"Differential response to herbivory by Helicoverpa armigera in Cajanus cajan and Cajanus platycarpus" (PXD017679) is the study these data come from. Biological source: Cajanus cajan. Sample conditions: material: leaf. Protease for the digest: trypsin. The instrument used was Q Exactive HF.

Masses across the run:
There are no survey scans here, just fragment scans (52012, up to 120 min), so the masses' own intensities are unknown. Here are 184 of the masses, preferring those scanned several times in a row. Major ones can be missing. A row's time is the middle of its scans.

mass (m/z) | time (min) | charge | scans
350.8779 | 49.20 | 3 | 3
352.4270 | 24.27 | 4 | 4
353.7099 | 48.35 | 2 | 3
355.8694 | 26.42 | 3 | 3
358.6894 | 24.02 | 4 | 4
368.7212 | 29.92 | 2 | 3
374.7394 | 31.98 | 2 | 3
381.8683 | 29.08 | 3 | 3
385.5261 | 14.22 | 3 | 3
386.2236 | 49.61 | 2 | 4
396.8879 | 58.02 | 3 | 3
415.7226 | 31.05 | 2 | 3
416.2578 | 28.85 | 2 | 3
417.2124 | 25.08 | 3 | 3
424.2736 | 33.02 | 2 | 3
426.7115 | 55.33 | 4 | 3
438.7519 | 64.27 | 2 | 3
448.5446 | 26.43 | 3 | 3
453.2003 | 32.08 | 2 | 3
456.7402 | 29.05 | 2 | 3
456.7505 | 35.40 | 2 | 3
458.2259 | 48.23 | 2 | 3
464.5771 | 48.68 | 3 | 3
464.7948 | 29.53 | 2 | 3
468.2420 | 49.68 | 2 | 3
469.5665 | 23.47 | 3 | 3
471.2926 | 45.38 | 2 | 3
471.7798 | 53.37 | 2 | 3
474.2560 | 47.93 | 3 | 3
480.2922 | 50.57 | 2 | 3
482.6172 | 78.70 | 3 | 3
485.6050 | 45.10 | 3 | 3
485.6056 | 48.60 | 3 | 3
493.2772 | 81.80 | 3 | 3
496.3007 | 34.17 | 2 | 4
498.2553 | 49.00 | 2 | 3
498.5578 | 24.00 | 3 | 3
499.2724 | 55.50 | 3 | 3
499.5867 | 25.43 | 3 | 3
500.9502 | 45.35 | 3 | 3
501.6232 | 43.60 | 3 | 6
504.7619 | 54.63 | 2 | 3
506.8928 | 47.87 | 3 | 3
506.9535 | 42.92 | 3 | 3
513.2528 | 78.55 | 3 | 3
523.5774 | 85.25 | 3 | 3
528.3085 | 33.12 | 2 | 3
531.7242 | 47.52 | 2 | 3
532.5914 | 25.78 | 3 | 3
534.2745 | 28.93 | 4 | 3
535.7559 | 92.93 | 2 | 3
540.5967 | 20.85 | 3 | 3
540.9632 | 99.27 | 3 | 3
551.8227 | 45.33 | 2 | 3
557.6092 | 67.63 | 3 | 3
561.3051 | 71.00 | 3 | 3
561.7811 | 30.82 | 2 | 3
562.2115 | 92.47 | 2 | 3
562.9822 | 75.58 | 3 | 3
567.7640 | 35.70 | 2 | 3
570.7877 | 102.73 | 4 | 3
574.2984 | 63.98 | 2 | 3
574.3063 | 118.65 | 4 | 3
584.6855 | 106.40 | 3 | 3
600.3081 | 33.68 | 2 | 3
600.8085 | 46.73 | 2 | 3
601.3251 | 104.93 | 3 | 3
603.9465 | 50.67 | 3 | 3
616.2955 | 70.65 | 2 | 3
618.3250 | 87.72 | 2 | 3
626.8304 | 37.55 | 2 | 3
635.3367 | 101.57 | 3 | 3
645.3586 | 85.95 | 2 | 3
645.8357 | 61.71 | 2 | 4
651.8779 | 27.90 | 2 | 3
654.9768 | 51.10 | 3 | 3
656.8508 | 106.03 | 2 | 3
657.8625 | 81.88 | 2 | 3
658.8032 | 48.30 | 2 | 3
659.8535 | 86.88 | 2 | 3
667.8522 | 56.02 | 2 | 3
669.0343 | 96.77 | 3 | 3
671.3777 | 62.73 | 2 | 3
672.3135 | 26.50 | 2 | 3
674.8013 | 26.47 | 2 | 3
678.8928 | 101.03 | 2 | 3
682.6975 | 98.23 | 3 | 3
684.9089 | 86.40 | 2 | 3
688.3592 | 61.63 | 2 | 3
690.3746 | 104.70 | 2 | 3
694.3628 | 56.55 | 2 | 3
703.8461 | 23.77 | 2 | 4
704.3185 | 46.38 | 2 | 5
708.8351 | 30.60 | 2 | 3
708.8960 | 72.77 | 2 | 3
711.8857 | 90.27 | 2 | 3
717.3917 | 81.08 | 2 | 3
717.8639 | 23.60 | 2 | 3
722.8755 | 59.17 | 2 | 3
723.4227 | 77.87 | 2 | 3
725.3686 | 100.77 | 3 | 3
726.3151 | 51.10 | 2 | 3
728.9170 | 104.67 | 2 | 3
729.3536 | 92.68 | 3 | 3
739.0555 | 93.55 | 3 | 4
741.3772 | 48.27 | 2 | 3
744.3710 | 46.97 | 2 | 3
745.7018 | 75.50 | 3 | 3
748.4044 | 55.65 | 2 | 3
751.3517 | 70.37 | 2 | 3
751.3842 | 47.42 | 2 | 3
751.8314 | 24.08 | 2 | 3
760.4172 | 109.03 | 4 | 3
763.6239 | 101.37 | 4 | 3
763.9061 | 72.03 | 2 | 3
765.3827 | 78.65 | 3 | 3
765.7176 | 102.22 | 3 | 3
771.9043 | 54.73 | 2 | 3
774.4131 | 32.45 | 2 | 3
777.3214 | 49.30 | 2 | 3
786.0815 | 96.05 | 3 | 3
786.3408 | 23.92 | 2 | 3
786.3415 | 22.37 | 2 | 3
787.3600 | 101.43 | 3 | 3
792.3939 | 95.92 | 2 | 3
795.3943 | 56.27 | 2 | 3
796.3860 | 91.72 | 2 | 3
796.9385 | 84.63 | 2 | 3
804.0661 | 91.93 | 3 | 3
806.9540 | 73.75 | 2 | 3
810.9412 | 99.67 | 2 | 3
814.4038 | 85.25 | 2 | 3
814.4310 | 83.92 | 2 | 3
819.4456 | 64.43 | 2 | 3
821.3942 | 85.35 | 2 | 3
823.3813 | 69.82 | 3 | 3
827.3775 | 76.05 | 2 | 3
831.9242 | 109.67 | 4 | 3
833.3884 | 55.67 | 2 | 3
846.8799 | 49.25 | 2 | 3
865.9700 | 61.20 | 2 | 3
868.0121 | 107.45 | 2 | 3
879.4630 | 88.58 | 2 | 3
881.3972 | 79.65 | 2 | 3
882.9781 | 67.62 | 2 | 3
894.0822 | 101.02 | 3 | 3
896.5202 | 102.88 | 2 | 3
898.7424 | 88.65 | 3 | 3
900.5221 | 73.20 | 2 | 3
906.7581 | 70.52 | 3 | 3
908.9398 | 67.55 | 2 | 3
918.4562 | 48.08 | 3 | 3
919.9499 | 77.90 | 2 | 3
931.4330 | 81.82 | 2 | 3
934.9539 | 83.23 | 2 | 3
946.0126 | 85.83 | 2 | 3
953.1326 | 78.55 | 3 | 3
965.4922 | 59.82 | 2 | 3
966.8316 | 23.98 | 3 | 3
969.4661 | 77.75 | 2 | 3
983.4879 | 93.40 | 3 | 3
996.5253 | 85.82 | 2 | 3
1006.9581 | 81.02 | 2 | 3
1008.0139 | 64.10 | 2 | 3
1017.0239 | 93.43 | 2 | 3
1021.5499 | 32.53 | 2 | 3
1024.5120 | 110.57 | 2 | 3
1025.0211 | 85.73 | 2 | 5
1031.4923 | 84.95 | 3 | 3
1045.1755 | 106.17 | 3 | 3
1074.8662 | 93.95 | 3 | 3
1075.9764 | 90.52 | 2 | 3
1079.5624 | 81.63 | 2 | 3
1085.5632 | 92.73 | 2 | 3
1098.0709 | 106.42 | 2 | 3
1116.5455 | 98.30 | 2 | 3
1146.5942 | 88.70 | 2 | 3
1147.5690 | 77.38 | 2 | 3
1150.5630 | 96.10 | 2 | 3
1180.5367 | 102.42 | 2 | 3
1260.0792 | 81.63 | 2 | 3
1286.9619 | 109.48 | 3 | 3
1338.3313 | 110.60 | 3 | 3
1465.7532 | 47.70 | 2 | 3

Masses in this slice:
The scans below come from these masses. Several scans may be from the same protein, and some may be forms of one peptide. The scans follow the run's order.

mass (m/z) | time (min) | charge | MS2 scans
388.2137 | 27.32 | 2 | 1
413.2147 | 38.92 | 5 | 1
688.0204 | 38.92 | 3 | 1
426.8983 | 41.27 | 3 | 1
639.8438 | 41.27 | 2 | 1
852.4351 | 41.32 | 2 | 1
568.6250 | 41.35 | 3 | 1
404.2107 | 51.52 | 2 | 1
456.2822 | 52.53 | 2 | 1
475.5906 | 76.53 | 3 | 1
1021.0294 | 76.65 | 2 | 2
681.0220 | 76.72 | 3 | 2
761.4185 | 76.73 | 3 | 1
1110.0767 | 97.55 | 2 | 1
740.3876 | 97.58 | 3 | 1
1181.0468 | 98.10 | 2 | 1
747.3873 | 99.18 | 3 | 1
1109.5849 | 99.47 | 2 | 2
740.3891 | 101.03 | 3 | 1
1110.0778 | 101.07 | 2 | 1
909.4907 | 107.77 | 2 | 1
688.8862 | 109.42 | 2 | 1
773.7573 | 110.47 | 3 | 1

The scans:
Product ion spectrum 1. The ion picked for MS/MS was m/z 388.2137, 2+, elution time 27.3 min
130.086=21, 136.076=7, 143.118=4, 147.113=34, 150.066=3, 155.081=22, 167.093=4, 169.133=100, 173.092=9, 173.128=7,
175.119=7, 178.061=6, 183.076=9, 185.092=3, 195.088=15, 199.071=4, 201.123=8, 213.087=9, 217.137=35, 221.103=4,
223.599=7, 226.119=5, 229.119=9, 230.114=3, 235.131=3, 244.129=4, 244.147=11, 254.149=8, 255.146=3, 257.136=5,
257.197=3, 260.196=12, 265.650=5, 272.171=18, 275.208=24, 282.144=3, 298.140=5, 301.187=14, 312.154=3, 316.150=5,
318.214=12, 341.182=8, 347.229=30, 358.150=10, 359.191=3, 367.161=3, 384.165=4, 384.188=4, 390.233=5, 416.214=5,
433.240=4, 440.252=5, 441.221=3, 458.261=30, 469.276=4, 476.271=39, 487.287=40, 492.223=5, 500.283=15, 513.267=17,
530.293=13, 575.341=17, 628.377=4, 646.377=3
Annotation: y1 +K at 147.113; y2 +L at 260.196; y3 +S at 347.229; y4 +E at 476.271; y5 +V at 575.341; y6 +A at 646.377; y1-NH3 at 130.086; y4-H2O at 458.261; b2-H2O at 183.076; b3-H2O at 282.144; a2 at 173.092; VES-H2O internal at 298.140; VES internal at 316.150
Proposed peptide: EAVESLK - 0.95
Protein: Dihydroflavonol-4-reductase (KK1_020433, A0A151UA93)

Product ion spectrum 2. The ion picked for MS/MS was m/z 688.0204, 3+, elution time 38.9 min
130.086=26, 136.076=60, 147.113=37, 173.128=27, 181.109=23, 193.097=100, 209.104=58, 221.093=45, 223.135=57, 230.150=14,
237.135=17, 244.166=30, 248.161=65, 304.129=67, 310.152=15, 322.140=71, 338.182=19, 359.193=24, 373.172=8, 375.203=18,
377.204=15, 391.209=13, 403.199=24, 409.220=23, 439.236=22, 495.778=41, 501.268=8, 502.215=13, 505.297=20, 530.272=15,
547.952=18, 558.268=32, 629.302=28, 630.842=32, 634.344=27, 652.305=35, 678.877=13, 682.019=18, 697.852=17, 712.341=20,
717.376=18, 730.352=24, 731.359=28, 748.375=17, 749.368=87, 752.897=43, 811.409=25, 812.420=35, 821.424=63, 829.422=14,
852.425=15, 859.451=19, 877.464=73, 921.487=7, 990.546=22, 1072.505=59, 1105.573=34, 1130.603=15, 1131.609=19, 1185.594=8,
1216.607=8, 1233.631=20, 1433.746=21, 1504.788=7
Annotation: y1 +K at 147.113; y2 +T at 248.161; y3 +E at 377.204; y4 +K at 505.297; y5 +E at 634.344; y6 +D at 749.368; y7 +K at 877.464; y7^2+ at 439.236; y8 +I at 990.546; y8^2+ at 495.778; y9 +D at 1105.573; y10 +Q at 1233.631; y12 +TV at 1433.746; y12^2+ at 717.376; y13 +A at 1504.788; y13^2+ at 752.897; y14^2+ +H at 821.424; y16^2+ +TV at 921.487; b2 +GY at 221.093; b3 +T at 322.140; b5 +VH at 558.268; b6 +A at 629.302; b7 +T at 730.352; b8 +V at 829.422; b10 +QD at 1072.505; b11 +I at 1185.594; y1-NH3 at 130.086; y2-H2O at 230.150; y3-H2O at 359.193; y6-H2O at 731.359; y7-H2O at 859.451; y10-NH3 at 1216.607; y14-H2O^2+ at 812.420; b3-H2O at 304.129; b4-H2O at 403.199; b7-H2O at 712.341; b8-H2O at 811.409; a2 at 193.097; a5 at 530.272; precursor-H2O^3+ at 682.019; HA-CO internal at 181.109; HA internal at 209.104; VH internal at 237.135; HAT internal at 310.152; TVH internal at 338.182; KDE internal at 373.172; TVHA internal at 409.220; KDEK internal at 501.268; DEKE internal at 502.215; immonium Y at 136.076
Proposed peptide: GYTVHATVQDIKDEKETK - 0.99
Protein: Dihydroflavonol-4-reductase (KK1_020433, A0A151UA93)

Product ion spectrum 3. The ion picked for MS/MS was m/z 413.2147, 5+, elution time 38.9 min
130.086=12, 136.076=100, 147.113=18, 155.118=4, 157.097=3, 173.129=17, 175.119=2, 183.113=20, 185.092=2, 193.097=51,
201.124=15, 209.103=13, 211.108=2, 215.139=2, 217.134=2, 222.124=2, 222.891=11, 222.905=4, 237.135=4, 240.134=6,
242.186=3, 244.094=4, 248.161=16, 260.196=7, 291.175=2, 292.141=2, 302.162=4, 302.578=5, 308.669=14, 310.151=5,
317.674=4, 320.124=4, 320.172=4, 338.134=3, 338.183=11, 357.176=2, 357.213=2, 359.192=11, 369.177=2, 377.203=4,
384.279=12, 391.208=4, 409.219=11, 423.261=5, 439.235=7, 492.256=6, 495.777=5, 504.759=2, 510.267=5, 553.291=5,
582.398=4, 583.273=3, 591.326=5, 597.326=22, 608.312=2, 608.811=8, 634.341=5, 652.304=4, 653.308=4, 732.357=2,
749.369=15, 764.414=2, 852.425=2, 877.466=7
The same neutral mass as scan 2, at another charge and at about the same time. The peaks in common include that scan's y1, y2, y3, y5, y6, y7, y7^2+ and y8^2+.
Annotation: y1 +K at 147.113; y2 +T at 248.161; y3 +E at 377.203; y5 +EK at 634.341; y5^2+ at 317.674; y6 +D at 749.369; y7 +K at 877.466; y7^2+ at 439.235; y8^2+ +I at 495.777; y9^2+ +D at 553.291; y1-NH3 at 130.086; y3-H2O at 359.192; y5-H2O^2+ at 308.669; y10-H2O^2+ at 608.312; y10-NH3^2+ at 608.811; a2 at 193.097; TV-CO internal at 173.129; TV-H2O internal at 183.113; TV internal at 201.124; HA internal at 209.103; VH internal at 237.135; IK internal at 242.186; QD internal at 244.094; HAT-H2O internal at 292.141; HAT internal at 310.151; TVH-H2O internal at 320.172; TVH internal at 338.183; QDI internal at 357.176; DIK internal at 357.213; TVHA internal at 409.219; immonium Y at 136.076
Proposed peptide: GYTVHATVQDIKDEKETK - 0.90
Protein: Dihydroflavonol-4-reductase (KK1_020433, A0A151UA93)

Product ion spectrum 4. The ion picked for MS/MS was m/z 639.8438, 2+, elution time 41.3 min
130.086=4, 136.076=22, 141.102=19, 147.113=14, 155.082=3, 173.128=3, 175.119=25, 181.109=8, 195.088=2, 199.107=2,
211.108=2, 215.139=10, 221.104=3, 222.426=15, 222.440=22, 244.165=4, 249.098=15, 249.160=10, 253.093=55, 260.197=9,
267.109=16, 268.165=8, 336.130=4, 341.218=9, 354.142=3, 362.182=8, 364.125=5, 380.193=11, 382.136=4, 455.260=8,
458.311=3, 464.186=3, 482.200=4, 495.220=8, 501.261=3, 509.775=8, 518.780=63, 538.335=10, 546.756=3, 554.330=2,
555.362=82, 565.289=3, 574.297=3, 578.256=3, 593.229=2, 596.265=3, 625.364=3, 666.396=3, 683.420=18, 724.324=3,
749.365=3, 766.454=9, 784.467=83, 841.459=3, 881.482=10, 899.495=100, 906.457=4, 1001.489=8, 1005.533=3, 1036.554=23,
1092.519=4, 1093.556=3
Annotation: y1 +R at 175.119; y4 +GLL at 458.311; y5 +P at 555.362; y6 +Q at 683.420; y7 +T at 784.467; y8 +D at 899.495; y9 +H at 1036.554; y9^2+ at 518.780; b3 +LEH at 380.193; b4 +D at 495.220; b5 +T at 596.265; b6 +Q at 724.324; y5-NH3 at 538.335; y6-NH3 at 666.396; y7-H2O at 766.454; y8-H2O at 881.482; y9-H2O^2+ at 509.775; y10-H2O^2+ at 574.297; b3-H2O at 362.182; b5-H2O at 578.256; a2 at 215.139; PG internal at 155.082; EH-H2O internal at 249.098; HD internal at 253.093; EH internal at 267.109; PGL internal at 268.165; HDT-H2O internal at 336.130; HDT internal at 354.142; EHD-H2O internal at 364.125; EHD internal at 382.136; HDTQ internal at 482.200
Proposed peptide: LEHDTQPGLLR - 0.99
Protein: Dihydroflavonol-4-reductase (KK1_020433, A0A151UA93)

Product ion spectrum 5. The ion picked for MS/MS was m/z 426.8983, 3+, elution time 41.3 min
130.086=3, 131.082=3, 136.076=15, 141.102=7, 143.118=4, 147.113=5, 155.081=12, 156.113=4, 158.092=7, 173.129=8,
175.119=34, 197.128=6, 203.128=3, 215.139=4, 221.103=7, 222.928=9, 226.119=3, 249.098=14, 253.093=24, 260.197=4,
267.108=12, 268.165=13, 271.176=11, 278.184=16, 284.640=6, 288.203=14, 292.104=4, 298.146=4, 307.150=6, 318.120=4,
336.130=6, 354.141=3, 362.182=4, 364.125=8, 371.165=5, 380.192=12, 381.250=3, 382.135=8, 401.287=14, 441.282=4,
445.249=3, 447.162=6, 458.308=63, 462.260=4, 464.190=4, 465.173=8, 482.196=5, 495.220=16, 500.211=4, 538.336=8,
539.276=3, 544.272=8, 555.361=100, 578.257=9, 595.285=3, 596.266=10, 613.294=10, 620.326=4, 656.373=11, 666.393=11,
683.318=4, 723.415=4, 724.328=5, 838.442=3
Same neutral mass as scan 4, at another charge and at about the same time. Recurring here: that scan's b3, b4, b5, b6, y1, y4 and y5.
Annotation: y1 +R at 175.119; y2 +L at 288.203; y3 +L at 401.287; y4 +G at 458.308; y5 +P at 555.361; y5^2+ at 278.184; b3 +LEH at 380.192; b4 +D at 495.220; b5 +T at 596.266; b6 +Q at 724.328; y1-NH3 at 158.092; y2-NH3 at 271.176; y4-NH3 at 441.282; y5-NH3 at 538.336; y6-NH3 at 666.393; b3-H2O at 362.182; b5-H2O at 578.257; b10-NH3^2+ at 544.272; a2 at 215.139; PG internal at 155.081; QP internal at 226.119; EH-H2O internal at 249.098; HD internal at 253.093; EH internal at 267.108; PGL internal at 268.165; HDT-H2O internal at 336.130; HDT internal at 354.141; EHD-H2O internal at 364.125; PGLL internal at 381.250; EHD internal at 382.135; HDTQ internal at 482.196
Proposed peptide: LEHDTQPGLLR - 0.99
Protein: Dihydroflavonol-4-reductase (KK1_020433, A0A151UA93)

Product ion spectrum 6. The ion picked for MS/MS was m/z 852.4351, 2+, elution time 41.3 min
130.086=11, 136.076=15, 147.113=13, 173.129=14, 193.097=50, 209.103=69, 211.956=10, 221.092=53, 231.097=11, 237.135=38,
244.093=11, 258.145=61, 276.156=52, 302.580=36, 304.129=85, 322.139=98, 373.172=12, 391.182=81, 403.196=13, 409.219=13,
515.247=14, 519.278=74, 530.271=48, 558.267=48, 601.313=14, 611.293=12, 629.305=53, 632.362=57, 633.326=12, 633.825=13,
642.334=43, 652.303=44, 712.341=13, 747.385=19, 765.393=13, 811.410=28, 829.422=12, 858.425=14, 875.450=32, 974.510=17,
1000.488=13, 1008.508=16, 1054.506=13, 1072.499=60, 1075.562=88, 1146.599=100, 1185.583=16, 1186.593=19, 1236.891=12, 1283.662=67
Compared with scan 3, this peptide measures about 358.18 Da lighter. Recurring here: that scan's y1. Shifted by that mass: that scan's y5 to 276.156 (y2 here), y6 to 391.182 (y3 here), y7 to 519.278 (y4 here).
Annotation: y1 +K at 147.113; y2 +E at 276.156; y3 +D at 391.182; y4 +K at 519.278; y5 +I at 632.362; y6 +D at 747.385; y7 +Q at 875.450; y8 +V at 974.510; y9 +T at 1075.562; y10 +A at 1146.599; y11 +H at 1283.662; y11^2+ at 642.334; b2 +GY at 221.092; b3 +T at 322.139; b5 +VH at 558.267; b6 +A at 629.305; b8 +TV at 829.422; b10 +QD at 1072.499; b11 +I at 1185.583; y1-NH3 at 130.086; y2-H2O at 258.145; y3-H2O at 373.172; y7-NH3 at 858.425; y11-H2O^2+ at 633.326; y11-NH3^2+ at 633.825; b3-H2O at 304.129; b4-H2O at 403.196; b6-H2O at 611.293; b7-H2O at 712.341; b8-H2O at 811.410; a2 at 193.097; a5 at 530.271; a6 at 601.313; HA internal at 209.103; VH internal at 237.135; QD internal at 244.093; TVHA internal at 409.219; immonium Y at 136.076; b11 isotope at 1186.593
Proposed peptide: GYTVHATVQDIKDEK - 0.99
Protein: Dihydroflavonol-4-reductase (KK1_020433, A0A151UA93)

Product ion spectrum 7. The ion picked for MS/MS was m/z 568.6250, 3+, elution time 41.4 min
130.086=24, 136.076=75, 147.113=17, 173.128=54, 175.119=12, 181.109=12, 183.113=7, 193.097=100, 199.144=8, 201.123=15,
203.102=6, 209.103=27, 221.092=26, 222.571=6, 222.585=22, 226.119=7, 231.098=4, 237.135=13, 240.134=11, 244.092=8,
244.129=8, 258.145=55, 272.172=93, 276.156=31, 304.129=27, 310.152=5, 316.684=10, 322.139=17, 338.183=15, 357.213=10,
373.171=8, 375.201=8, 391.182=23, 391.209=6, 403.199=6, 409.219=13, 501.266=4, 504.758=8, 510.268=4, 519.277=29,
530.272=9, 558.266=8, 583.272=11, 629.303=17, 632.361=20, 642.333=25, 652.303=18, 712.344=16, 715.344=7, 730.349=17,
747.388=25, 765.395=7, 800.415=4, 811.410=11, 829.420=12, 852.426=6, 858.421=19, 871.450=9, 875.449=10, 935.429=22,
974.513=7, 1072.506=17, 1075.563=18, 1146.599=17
Same neutral mass as scan 6, at another charge and at about the same time. The peaks in common include scan 6's y4, y5, y6, y7, y8, y9, y10 and y11^2+.
Annotation: y1 +K at 147.113; y2 +E at 276.156; y3 +D at 391.182; y4 +K at 519.277; y5 +I at 632.361; y5^2+ at 316.684; y6 +D at 747.388; y7 +Q at 875.449; y8 +V at 974.513; y9 +T at 1075.563; y10 +A at 1146.599; y11^2+ +H at 642.333; b2 +GY at 221.092; b3 +T at 322.139; b5 +VH at 558.266; b6 +A at 629.303; b7 +T at 730.349; b8 +V at 829.420; b10 +QD at 1072.506; y1-NH3 at 130.086; y2-H2O at 258.145; y3-H2O at 373.171; y4-H2O at 501.266; y7-NH3 at 858.421; b3-H2O at 304.129; b4-H2O at 403.199; b7-H2O at 712.344; b8-H2O at 811.410; a2 at 193.097; a5 at 530.272; TV-CO internal at 173.128; HA-CO internal at 181.109; TV-H2O internal at 183.113; TV internal at 201.123; HA internal at 209.103; VH internal at 237.135; QD internal at 244.092; KD internal at 244.129; HAT internal at 310.152; TVH internal at 338.183; DIK internal at 357.213; TVHA internal at 409.219; immonium Y at 136.076
Proposed peptide: GYTVHATVQDIKDEK - 0.99
Protein: Dihydroflavonol-4-reductase (KK1_020433, A0A151UA93)

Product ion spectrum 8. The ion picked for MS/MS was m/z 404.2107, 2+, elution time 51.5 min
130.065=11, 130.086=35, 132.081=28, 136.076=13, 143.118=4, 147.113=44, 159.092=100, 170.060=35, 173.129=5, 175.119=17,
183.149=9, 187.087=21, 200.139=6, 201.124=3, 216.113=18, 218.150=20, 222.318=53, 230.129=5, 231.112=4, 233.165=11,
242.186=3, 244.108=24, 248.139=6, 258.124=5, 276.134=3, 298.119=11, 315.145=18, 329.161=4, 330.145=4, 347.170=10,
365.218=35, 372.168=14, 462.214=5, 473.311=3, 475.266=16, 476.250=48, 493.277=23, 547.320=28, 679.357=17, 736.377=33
Annotation: y1 +K at 147.113; y2 +A at 218.150; y3 +F at 365.218; y4 +Q at 493.277; y5 +W at 679.357; y6 +G at 736.377; b3 +AGW at 315.145; y1-NH3 at 130.086; y2-H2O at 200.139; y2-NH3 at 201.124; y4-H2O at 475.266; y4-NH3 at 476.250; GW-CO internal at 216.113; GW internal at 244.108; QF-CO internal at 248.139; QF internal at 276.134; QFA internal at 347.170; GWQ internal at 372.168; WQF internal at 462.214; immonium W at 159.092
Proposed peptide: AGWQFAK - 0.99
Protein: Dihydroflavonol-4-reductase (KK1_020433, A0A151UA93)

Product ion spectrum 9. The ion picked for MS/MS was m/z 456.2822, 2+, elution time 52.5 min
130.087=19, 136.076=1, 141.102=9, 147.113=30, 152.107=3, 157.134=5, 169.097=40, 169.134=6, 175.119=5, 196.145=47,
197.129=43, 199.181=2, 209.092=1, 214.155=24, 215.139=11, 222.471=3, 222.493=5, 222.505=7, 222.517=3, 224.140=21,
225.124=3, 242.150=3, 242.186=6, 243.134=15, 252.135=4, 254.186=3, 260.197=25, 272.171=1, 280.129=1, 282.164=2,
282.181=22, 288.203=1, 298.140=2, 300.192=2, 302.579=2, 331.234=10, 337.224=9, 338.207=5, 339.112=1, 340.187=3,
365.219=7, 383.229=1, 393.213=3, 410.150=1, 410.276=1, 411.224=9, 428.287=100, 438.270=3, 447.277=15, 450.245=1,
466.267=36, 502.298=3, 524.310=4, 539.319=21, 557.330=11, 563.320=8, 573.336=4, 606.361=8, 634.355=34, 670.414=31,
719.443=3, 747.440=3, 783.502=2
Annotation: y1 +K at 147.113; y2 +I at 260.197; y3 +A at 331.234; y4 +P at 428.287; y5 +E at 557.330; y6 +L at 670.414; y7 +I at 783.502; b2 +QI at 242.150; y1-NH3 at 130.087; y2-H2O at 242.186; y4-H2O at 410.276; y5-H2O at 539.319; b2-H2O at 224.140; b2-NH3 at 225.124; b3-H2O at 337.224; b3-NH3 at 338.207; b4-H2O at 466.267; b5-H2O at 563.320; b6-H2O at 634.355; b7-H2O at 747.440; a2 at 214.155; precursor-H2O^2+ at 447.277; PA-CO internal at 141.102; PA internal at 169.097; LE-CO internal at 215.139; LE internal at 243.134; EPA-H2O internal at 280.129; PAI internal at 282.181; EPA internal at 298.140; LEP internal at 340.187; LEPA internal at 411.224
Proposed peptide: QILEPAIK - 0.99
Protein: Dihydroflavonol-4-reductase (KK1_020433, A0A151UA93)

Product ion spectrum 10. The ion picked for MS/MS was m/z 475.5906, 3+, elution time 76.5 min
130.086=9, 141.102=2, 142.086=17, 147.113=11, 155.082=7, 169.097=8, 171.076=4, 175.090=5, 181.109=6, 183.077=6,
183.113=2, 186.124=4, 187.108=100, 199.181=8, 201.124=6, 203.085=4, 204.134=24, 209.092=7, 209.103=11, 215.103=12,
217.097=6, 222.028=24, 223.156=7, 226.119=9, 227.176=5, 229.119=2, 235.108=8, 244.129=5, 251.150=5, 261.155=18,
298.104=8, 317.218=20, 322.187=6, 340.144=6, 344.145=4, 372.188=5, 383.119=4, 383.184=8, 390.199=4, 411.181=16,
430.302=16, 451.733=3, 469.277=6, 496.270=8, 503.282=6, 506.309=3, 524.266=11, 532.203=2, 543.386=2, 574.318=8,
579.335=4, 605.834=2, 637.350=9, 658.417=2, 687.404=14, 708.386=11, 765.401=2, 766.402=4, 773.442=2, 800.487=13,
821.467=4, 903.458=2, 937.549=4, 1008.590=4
Annotation: y1 +K at 147.113; y2 +N at 261.155; y3 +E at 390.199; y4 +L at 503.282; y5 +A at 574.318; y6 +L at 687.404; y7 +I at 800.487; y8 +H at 937.549; y8^2+ at 469.277; y9 +A at 1008.590; y11^2+ +AM at 605.834; b2 +DV at 215.103; y1-NH3 at 130.086; y2-NH3 at 244.129; y3-H2O at 372.188; a2 at 187.108; AHI internal at 322.187; MAH internal at 340.144; AMAH internal at 411.181
Proposed peptide: DVAMAHILALENK - 0.99
Protein: Dihydroflavonol-4-reductase (KK1_020433, A0A151UA93)

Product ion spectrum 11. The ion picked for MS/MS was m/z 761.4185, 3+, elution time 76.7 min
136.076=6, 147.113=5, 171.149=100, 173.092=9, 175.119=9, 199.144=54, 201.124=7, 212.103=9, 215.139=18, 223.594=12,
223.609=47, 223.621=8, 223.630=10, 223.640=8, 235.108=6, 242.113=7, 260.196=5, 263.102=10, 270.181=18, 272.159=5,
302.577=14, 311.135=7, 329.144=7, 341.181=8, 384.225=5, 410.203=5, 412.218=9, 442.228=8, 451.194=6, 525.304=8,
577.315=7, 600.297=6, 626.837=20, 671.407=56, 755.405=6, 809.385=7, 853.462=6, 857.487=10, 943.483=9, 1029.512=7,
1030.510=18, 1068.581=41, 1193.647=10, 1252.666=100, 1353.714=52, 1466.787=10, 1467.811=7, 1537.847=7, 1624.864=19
Annotation: y1 +K at 147.113; y2 +I at 260.196; y6 at 671.407; y7 +W at 857.487; y9 +PN at 1068.581; y11 +PS at 1252.666; y11^2+ at 626.837; y12 +T at 1353.714; y13 +I at 1466.787; y14 +A at 1537.847; y15 +S at 1624.864; b2 +VV at 199.144; b3 +A at 270.181; a2 at 171.149; precursor-H2O^3+ at 755.405; AT internal at 173.092; SI internal at 201.124; PN internal at 212.103; IT internal at 215.139; VAT internal at 272.159; PADK internal at 412.218; PADKI internal at 525.304
Proposed peptide: VVATSSISAITPSPNWPADKIK - 0.99
Protein: Dihydroflavonol-4-reductase (KK1_020433, A0A151UA93)

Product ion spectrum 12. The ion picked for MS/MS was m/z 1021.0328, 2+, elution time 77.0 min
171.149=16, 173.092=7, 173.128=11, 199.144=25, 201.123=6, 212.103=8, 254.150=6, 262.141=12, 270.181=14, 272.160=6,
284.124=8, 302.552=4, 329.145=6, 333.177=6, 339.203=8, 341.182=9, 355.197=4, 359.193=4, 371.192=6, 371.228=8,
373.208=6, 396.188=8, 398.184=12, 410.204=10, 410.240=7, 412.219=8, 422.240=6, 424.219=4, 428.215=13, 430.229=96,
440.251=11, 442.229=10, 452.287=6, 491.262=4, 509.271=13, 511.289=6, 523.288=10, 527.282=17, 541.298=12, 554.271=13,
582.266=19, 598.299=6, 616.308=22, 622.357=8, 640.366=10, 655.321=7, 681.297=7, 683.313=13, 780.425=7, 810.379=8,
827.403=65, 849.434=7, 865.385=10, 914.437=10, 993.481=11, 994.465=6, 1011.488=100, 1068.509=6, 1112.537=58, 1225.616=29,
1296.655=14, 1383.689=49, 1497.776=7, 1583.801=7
Against scan 11, this peptide measures about 241.18 Da lighter. Shared peaks include that scan's b2 and b3. Moved by the same mass: scan 11's y6 to 430.229 (y4 here), y7 to 616.308 (y5 here), y9 to 827.403 (y7 here), y11 to 1011.488 (y9 here), y12 to 1112.537 (y10 here).
Annotation: y2 +DK at 262.141; y3 +A at 333.177; y4 +P at 430.229; y5 +W at 616.308; y7 +PN at 827.403; y8 +S at 914.437; y9 +P at 1011.488; y10 +T at 1112.537; y11 +I at 1225.616; y12 +A at 1296.655; y13 +S at 1383.689; y15 +SI at 1583.801; b2 +VV at 199.144; b3 +A at 270.181; b4 +T at 371.228; y4-H2O at 412.219; y5-H2O at 598.299; y7-NH3 at 810.379; y9-H2O at 993.481; y9-NH3 at 994.465; b5-H2O at 440.251; b6-H2O at 527.282; b7-H2O at 640.366; a2 at 171.149; AT internal at 173.092; SI-CO internal at 173.128; SI internal at 201.123; PN internal at 212.103; VAT-H2O internal at 254.150; VAT internal at 272.160; PAD internal at 284.124; VATS internal at 359.193; SAIT internal at 373.208; PSPN internal at 396.188; PNW internal at 398.184; PSPNW internal at 582.266; PNWPAD internal at 681.297
Proposed peptide: VVATSSISAITPSPNWPADK - 0.99
Protein: Dihydroflavonol-4-reductase (KK1_020433, A0A151UA93)

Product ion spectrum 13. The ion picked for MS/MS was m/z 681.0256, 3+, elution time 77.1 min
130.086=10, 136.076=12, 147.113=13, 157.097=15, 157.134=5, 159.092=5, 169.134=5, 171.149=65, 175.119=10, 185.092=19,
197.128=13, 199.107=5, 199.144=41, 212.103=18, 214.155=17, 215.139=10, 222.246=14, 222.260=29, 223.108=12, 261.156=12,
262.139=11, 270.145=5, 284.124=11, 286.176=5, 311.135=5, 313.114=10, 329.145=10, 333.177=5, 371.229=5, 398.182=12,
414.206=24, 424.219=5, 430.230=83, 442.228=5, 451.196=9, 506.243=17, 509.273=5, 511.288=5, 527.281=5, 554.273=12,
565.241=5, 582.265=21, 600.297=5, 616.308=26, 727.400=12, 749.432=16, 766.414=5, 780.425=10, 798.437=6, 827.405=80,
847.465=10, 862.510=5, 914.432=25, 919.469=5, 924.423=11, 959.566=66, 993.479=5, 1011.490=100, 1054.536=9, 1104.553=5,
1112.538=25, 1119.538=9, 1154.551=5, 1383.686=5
The same neutral mass as scan 12, at another charge and at about the same time. The peaks in common include that scan's y3, y4, y5, y7, y8, y9, y10 and y13.
Annotation: y1 +K at 147.113; y2 +D at 262.139; y3 +A at 333.177; y4 +P at 430.230; y5 +W at 616.308; y7 +PN at 827.405; y7^2+ at 414.206; y8 +S at 914.432; y9 +P at 1011.490; y9^2+ at 506.243; y10 +T at 1112.538; y13 +SAI at 1383.686; b2 +VV at 199.144; b4 +AT at 371.229; y1-NH3 at 130.086; y9-H2O at 993.479; b6-H2O at 527.281; b8-H2O at 727.400; b9-H2O at 798.437; a2 at 171.149; PS-CO internal at 157.097; PS internal at 185.092; IT-H2O internal at 197.128; TP internal at 199.107; PN internal at 212.103; IT internal at 215.139; PAD internal at 284.124; AIT internal at 286.176; PNW internal at 398.182; PSPNW internal at 582.265; immonium W at 159.092
Proposed peptide: VVATSSISAITPSPNWPADK - 0.99
Protein: Dihydroflavonol-4-reductase (KK1_020433, A0A151UA93)

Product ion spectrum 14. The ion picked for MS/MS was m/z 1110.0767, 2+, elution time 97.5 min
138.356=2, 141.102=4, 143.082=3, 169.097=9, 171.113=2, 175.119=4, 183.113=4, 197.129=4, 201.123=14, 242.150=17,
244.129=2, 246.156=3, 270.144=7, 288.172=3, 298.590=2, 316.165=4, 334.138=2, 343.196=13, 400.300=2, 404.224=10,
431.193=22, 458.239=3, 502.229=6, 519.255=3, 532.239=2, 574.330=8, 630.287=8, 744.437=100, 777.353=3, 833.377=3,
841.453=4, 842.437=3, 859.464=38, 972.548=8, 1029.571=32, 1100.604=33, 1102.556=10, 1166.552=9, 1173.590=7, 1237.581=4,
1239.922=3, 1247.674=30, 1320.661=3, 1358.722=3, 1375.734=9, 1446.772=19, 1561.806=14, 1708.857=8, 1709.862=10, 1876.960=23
Annotation: y1 +R at 175.119; y2 +A at 246.156; y4 +SA at 404.224; y6 +GI at 574.330; y8 +GL at 744.437; y9 +N[Deamidated] at 859.464; y10 +L at 972.548; y11 +G at 1029.571; y12 +A at 1100.604; y13 +F at 1247.674; y14 +Q at 1375.734; y15 +A at 1446.772; y16 +D at 1561.806; y17 +F at 1708.857; y19 +PA at 1876.960; b2 +AA at 143.082; b3 +V at 242.150; b4 +T at 343.196; y9-H2O at 841.453; y9-NH3 at 842.437; PA-CO internal at 141.102; PA internal at 169.097; AV internal at 171.113; VT-H2O internal at 183.113; VT internal at 201.123; TPA internal at 270.144; PAF internal at 316.165; AFD internal at 334.138; PAFD internal at 431.193; PAFDA internal at 502.229; PAFDAQ internal at 630.287; y17 isotope at 1709.862
Proposed peptide: AAVTPAFDAQFAGLN[Deamidated]GLGISAAR - 0.99
Protein: Germin-like protein (KK1_004124, A0A151SSR9)

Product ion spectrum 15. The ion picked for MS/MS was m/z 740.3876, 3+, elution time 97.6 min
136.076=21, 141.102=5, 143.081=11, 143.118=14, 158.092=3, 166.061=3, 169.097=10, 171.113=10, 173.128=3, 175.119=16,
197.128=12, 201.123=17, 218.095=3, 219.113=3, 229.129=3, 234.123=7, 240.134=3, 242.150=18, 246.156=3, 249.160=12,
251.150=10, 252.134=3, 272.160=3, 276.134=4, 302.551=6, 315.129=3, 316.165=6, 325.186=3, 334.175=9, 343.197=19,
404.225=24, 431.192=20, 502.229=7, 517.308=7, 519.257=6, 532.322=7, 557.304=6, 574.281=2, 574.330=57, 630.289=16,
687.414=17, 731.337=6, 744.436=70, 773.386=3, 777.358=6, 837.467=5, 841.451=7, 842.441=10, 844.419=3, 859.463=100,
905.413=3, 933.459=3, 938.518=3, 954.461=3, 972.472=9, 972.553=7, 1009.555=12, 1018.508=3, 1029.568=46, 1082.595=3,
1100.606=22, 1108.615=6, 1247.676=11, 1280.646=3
The same neutral mass as scan 14, in a different charge state and at about the same time. Recurring here: scan 14's y4, y6, y8, y9, y10, y11, y12 and y13.
Annotation: y1 +R at 175.119; y2 +A at 246.156; y4 +SA at 404.225; y5 +I at 517.308; y6 +G at 574.330; y7 +L at 687.414; y8 +G at 744.436; y9 +N[Deamidated] at 859.463; y10 +L at 972.553; y11 +G at 1029.568; y12 +A at 1100.606; y13 +F at 1247.676; b2 +AA at 143.081; b3 +V at 242.150; b4 +T at 343.197; b8 at 773.386; b9 +A at 844.419; b10 +Q at 972.472; y1-NH3 at 158.092; y2-NH3 at 229.129; y6-NH3 at 557.304; y9-H2O at 841.451; y9-NH3 at 842.441; y12-H2O at 1082.595; b4-H2O at 325.186; b10-H2O at 954.461; PA-CO internal at 141.102; AV-CO internal at 143.118; PA internal at 169.097; AV internal at 171.113; VT-CO internal at 173.128; VT internal at 201.123; AF internal at 219.113; AVT internal at 272.160; QF internal at 276.134; DAQ internal at 315.129; PAF internal at 316.165; PAFD internal at 431.192; PAFDA internal at 502.229; PAFDAQ internal at 630.289
Proposed peptide: AAVTPAFDAQFAGLN[Deamidated]GLGISAAR - 0.99
Protein: Germin-like protein (KK1_004124, A0A151SSR9)

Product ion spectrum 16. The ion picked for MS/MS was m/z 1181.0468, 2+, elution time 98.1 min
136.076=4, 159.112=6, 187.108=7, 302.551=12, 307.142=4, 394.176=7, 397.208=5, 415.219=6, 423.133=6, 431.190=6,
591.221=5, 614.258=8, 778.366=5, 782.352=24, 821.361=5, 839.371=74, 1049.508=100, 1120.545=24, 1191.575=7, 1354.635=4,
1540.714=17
Annotation: y2 +C[Carbamidomethyl]K at 307.142; y3 +S at 394.176; y5 +GY at 614.258; y7 +PA at 782.352; y8 +G at 839.371; y10 +PI at 1049.508; y11 +A at 1120.545; y12 +A at 1191.575; y13 +Y at 1354.635; y15 +AD at 1540.714; b2 +SV at 187.108; b4 +LD at 415.219; y8-H2O at 821.361; b4-H2O at 397.208; a2 at 159.112; DFC[Carbamidomethyl] internal at 423.133; immonium Y at 136.076
Proposed peptide: SVLDFC[Carbamidomethyl]VADYAAPIGPAGYSC[Carbamidomethyl]K - 0.99
Protein: Germin-like protein (KK1_004124, A0A151SSR9)

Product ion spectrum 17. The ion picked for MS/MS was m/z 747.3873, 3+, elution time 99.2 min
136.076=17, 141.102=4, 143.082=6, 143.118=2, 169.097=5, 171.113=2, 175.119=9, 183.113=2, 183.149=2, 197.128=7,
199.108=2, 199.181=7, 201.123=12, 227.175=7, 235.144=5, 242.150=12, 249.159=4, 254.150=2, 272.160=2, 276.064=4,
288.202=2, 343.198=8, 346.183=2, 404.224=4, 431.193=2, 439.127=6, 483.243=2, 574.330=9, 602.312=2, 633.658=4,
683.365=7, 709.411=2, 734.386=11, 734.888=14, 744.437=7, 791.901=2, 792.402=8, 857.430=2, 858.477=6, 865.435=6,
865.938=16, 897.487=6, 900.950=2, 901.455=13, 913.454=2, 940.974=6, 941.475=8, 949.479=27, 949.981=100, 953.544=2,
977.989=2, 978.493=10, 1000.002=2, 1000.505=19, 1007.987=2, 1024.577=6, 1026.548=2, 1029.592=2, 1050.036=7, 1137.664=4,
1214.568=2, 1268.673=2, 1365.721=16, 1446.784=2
Annotation: none
Proposed peptide: unassigned

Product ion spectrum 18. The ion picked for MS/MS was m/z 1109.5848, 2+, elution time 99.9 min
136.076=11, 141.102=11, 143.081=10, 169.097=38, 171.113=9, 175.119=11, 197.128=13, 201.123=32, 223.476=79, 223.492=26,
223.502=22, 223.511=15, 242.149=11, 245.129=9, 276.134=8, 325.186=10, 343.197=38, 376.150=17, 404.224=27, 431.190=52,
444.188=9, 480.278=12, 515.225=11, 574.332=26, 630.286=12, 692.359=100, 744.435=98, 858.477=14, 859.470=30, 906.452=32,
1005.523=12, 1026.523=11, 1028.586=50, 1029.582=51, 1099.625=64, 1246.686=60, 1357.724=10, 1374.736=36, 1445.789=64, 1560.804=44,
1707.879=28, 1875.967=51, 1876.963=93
Relative to scan 14, this peptide measures about 0.98 Da lighter. The peaks in common include scan 14's b2, b3, b4, y1, y4, y6 and y8. Shifted by that mass: scan 14's y9 to 858.477, y11 to 1028.586, y12 to 1099.625, y13 to 1246.686, y14 to 1374.736.
Annotation: y1 +R at 175.119; y4 +SAA at 404.224; y6 +GI at 574.332; y8 +GL at 744.435; y9 +N at 858.477; y11 +GL at 1028.586; y12 +A at 1099.625; y13 +F at 1246.686; y14 +Q at 1374.736; y15 +A at 1445.789; y16 +D at 1560.804; y17 +F at 1707.879; y19 +PA at 1875.967; b2 +AA at 143.081; b3 +V at 242.149; b4 +T at 343.197; y14-NH3 at 1357.724; b4-H2O at 325.186; PA-CO internal at 141.102; PA internal at 169.097; AV internal at 171.113; VT internal at 201.123; QF internal at 276.134; PAFD internal at 431.190; PAFDAQ internal at 630.286; y11 isotope at 1029.582; y19 isotope at 1876.963
Proposed peptide: AAVTPAFDAQFAGLNGLGISAAR - 0.99
Protein: Germin-like protein (KK1_004124, A0A151SSR9)

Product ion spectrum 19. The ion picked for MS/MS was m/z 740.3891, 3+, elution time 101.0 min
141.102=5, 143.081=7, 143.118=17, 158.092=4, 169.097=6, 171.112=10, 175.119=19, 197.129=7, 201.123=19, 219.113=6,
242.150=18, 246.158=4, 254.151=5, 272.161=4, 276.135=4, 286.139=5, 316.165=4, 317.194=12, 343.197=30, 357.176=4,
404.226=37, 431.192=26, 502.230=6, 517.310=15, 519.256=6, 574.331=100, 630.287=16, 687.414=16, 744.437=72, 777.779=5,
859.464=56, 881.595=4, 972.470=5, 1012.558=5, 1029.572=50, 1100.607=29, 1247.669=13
The same precursor as scan 15, but 3 min later. Recurring here: scan 15's y5, y6, y7, y8, y9, y11, y12 and y13.
Annotation: y1 +R at 175.119; y2 +A at 246.158; y3 +A at 317.194; y4 +S at 404.226; y5 +I at 517.310; y6 +G at 574.331; y7 +L at 687.414; y8 +G at 744.437; y9 +N[Deamidated] at 859.464; y11 +GL at 1029.572; y12 +A at 1100.607; y13 +F at 1247.669; b2 +AA at 143.081; b3 +V at 242.150; b4 +T at 343.197; y1-NH3 at 158.092; PA-CO internal at 141.102; AV-CO internal at 143.118; PA internal at 169.097; AV internal at 171.112; VT internal at 201.123; AF internal at 219.113; AVT-H2O internal at 254.151; AVT internal at 272.161; QF internal at 276.135; GLN[Deamidated] internal at 286.139; PAF internal at 316.165; AGLN[Deamidated] internal at 357.176; PAFD internal at 431.192; PAFDA internal at 502.230; PAFDAQ internal at 630.287
Proposed peptide: AAVTPAFDAQFAGLN[Deamidated]GLGISAAR - 0.99
Protein: Germin-like protein (KK1_004124, A0A151SSR9)

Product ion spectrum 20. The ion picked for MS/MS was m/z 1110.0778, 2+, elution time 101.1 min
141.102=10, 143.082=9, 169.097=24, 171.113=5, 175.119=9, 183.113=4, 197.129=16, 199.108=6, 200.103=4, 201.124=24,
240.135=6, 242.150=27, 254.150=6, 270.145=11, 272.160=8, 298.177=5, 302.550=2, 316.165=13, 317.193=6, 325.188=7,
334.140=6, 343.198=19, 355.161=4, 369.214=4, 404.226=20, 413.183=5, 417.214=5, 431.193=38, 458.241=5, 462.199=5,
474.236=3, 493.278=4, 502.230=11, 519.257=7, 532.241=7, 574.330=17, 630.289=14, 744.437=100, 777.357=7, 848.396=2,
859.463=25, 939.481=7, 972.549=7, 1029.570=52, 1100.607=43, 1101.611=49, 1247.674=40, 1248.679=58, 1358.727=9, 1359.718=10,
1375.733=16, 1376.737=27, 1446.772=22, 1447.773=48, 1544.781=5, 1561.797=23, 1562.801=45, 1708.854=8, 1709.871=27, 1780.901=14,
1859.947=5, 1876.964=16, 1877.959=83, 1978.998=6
Same neutral mass as scan 15, in a different charge state, but 3 min later. The peaks in common include that scan's y4, y6, y8, y9, y10, y11, y12 and y13.
Annotation: y1 +R at 175.119; y3 +AA at 317.193; y4 +S at 404.226; y6 +GI at 574.330; y8 +GL at 744.437; y9 +N[Deamidated] at 859.463; y10 +L at 972.549; y11 +G at 1029.570; y12 +A at 1100.607; y13 +F at 1247.674; y14 +Q at 1375.733; y15 +A at 1446.772; y16 +D at 1561.797; y17 +F at 1708.854; y19 +PA at 1876.964; b2 +AA at 143.082; b3 +V at 242.150; b4 +T at 343.198; y16-NH3 at 1544.781; b4-H2O at 325.188; b6-H2O at 493.278; PA-CO internal at 141.102; PA internal at 169.097; AV internal at 171.113; VT-H2O internal at 183.113; TP internal at 199.108; AQ internal at 200.103; VT internal at 201.124; AVT-H2O internal at 254.150; TPA internal at 270.145; AVT internal at 272.160; VTP internal at 298.177; PAF internal at 316.165; AFD internal at 334.140; AVTP internal at 369.214; TPAF internal at 417.214; PAFD internal at 431.193; FDAQ internal at 462.199; PAFDA internal at 502.230; PAFDAQ internal at 630.289; y12 isotope at 1101.611; y13 isotope at 1248.679; y14 isotope at 1376.737
Proposed peptide: AAVTPAFDAQFAGLN[Deamidated]GLGISAAR - 0.99
Protein: Germin-like protein (KK1_004124, A0A151SSR9)

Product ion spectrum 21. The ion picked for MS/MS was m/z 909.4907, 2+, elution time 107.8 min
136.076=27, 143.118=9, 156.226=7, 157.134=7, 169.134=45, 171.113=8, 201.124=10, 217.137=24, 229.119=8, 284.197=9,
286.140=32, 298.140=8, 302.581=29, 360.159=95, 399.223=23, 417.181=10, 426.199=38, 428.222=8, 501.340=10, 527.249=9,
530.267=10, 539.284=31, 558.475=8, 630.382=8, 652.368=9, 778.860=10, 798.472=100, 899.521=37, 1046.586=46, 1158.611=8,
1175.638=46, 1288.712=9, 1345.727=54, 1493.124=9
Annotation: y4 at 501.340; y5 +E at 630.382; y7 +PA at 798.472; y8 +T at 899.521; y9 +F at 1046.586; y10 +E at 1175.638; y11 +L at 1288.712; y12 +G at 1345.727; b3 +LMD at 360.159; b5 +LG at 530.267; y10-NH3 at 1158.611; a2 at 217.137; LG-CO internal at 143.118; LG internal at 171.113; DL-CO internal at 201.124; DL internal at 229.119; LGL internal at 284.197; DLG internal at 286.140; PAE internal at 298.140; DLGL internal at 399.223; MDLG internal at 417.181; PAEQ internal at 426.199; PAEQI internal at 539.284; PAEQII internal at 652.368
Proposed peptide: LMDLGLEFTPAEQIIK - 0.99
Protein: Dihydroflavonol-4-reductase (KK1_020433, A0A151UA93)

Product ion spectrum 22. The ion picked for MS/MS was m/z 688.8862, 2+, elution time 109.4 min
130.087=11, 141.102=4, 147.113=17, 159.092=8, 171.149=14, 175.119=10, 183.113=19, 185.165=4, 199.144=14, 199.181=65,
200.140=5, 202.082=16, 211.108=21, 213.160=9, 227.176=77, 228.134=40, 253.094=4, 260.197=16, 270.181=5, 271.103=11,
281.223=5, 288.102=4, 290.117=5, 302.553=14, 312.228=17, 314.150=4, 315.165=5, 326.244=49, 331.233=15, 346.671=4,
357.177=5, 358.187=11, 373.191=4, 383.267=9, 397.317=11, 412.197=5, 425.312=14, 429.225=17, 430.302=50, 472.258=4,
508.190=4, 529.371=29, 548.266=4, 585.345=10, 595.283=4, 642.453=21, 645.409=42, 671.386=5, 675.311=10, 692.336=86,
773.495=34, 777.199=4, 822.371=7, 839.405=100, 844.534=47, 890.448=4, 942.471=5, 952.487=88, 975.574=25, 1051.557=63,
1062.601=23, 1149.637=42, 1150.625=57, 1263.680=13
Annotation: y1 +K at 147.113; y2 +L at 260.197; y4 +GL at 430.302; y5 +V at 529.371; y6 +L at 642.453; y7 +M at 773.495; y8 +A at 844.534; y9 +M at 975.574; y10 +S at 1062.601; y11 +S at 1149.637; y12 +N at 1263.680; b2 +IN at 228.134; b3 +S at 315.165; y1-NH3 at 130.087; b2-NH3 at 211.108; a2 at 200.140; LVG internal at 270.181; SMA internal at 290.117; LVGL internal at 383.267
Proposed peptide: INSSMAMLVGLLK - 0.99
Protein: Dihydroflavonol-4-reductase (KK1_020433, A0A151UA93)
Likely interfering peptide: LIVVIFPSFGER, 2+, precursor 688.90. Ions: y1 at 175.119; b2 at 227.176; b3 at 326.244; b4 at 425.312; y5 at 595.283; y6 at 692.336; y7 at 839.405; y8 at 952.487; y9 at 1051.557; y10 at 1150.625

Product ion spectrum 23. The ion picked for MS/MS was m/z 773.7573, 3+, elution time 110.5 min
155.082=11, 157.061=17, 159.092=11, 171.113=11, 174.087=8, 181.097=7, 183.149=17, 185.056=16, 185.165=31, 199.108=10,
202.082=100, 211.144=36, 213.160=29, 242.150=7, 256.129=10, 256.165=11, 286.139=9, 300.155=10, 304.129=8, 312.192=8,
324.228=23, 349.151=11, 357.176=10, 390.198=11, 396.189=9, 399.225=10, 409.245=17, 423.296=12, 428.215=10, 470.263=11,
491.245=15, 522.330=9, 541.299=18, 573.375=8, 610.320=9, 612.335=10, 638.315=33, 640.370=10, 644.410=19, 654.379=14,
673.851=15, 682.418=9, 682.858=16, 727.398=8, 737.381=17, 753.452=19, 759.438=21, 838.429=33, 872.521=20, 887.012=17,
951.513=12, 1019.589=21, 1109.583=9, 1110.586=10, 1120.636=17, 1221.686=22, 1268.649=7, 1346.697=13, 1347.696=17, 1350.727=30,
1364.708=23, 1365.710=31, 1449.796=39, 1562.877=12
Annotation: y5 at 573.375; y6 +A at 644.410; y7 +D at 759.438; y8 +L at 872.521; y9 +F at 1019.589; y10 +T at 1120.636; y11 +T at 1221.686; y12 +E at 1350.727; y13 +V at 1449.796; y14 +I at 1562.877; y16^2+ +PL at 887.012; b2 +SN at 202.082; b3 +F at 349.151; b2-NH3 at 185.056; a2 at 174.087; LDA internal at 300.155; TPL internal at 312.192; PLI internal at 324.228; PTPL internal at 409.245; PLIV internal at 423.296; PTPLI internal at 522.330
Proposed peptide: SNFPTPLIVETTFLDAAQVKK - 0.99
Protein: Germin-like protein (KK1_004124, A0A151SSR9)

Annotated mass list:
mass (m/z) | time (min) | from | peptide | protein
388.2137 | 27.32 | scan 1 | EAVESLK | Dihydroflavonol-4-reductase (A0A151UA93)
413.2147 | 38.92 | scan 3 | GYTVHATVQDIKDEKETK | Dihydroflavonol-4-reductase (A0A151UA93)
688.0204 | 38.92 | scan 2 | GYTVHATVQDIKDEKETK | Dihydroflavonol-4-reductase (A0A151UA93)
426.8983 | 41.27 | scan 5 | LEHDTQPGLLR | Dihydroflavonol-4-reductase (A0A151UA93)
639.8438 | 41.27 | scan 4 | LEHDTQPGLLR | Dihydroflavonol-4-reductase (A0A151UA93)
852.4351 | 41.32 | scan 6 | GYTVHATVQDIKDEK | Dihydroflavonol-4-reductase (A0A151UA93)
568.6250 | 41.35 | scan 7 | GYTVHATVQDIKDEK | Dihydroflavonol-4-reductase (A0A151UA93)
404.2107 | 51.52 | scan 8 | AGWQFAK | Dihydroflavonol-4-reductase (A0A151UA93)
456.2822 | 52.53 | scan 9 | QILEPAIK | Dihydroflavonol-4-reductase (A0A151UA93)
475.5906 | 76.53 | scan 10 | DVAMAHILALENK | Dihydroflavonol-4-reductase (A0A151UA93)
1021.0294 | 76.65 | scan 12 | VVATSSISAITPSPNWPADK | Dihydroflavonol-4-reductase (A0A151UA93)
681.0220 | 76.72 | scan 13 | VVATSSISAITPSPNWPADK | Dihydroflavonol-4-reductase (A0A151UA93)
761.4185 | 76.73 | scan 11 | VVATSSISAITPSPNWPADKIK | Dihydroflavonol-4-reductase (A0A151UA93)
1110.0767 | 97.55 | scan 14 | AAVTPAFDAQFAGLN[Deamidated]GLGISAAR | Germin-like protein (A0A151SSR9)
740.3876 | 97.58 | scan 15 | AAVTPAFDAQFAGLN[Deamidated]GLGISAAR | Germin-like protein (A0A151SSR9)
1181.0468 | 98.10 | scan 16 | SVLDFC[Carbamidomethyl]VADYAAPIGPAGYSC[Carbamidomethyl]K | Germin-like protein (A0A151SSR9)
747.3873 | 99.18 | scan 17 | no label | -
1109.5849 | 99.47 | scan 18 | AAVTPAFDAQFAGLNGLGISAAR | Germin-like protein (A0A151SSR9)
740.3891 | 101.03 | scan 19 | AAVTPAFDAQFAGLN[Deamidated]GLGISAAR | Germin-like protein (A0A151SSR9)
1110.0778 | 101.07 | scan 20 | AAVTPAFDAQFAGLN[Deamidated]GLGISAAR | Germin-like protein (A0A151SSR9)
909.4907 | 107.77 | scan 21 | LMDLGLEFTPAEQIIK | Dihydroflavonol-4-reductase (A0A151UA93)
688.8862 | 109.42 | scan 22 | INSSMAMLVGLLK | Dihydroflavonol-4-reductase (A0A151UA93)
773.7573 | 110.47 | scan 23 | SNFPTPLIVETTFLDAAQVKK | Germin-like protein (A0A151SSR9)

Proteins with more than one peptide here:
- Scans 1, 2, 3, 4, 5, 6, 7, 8, 9, 10, 11, 12, 13, 21 and 22: 11 peptides of Dihydroflavonol-4-reductase (KK1_020433, A0A151UA93). These scans cover residues 26-43, 96-103, 120-141, 169-175, 198-210, 228-240, 274-284 and 292-314 of its 319 residues.
- Scans 14, 15, 16, 18, 19, 20 and 23: 3 peptides of Germin-like protein (KK1_004124, A0A151SSR9). These scans cover residues 18-39, 66-88 and 179-199 of its 208 residues.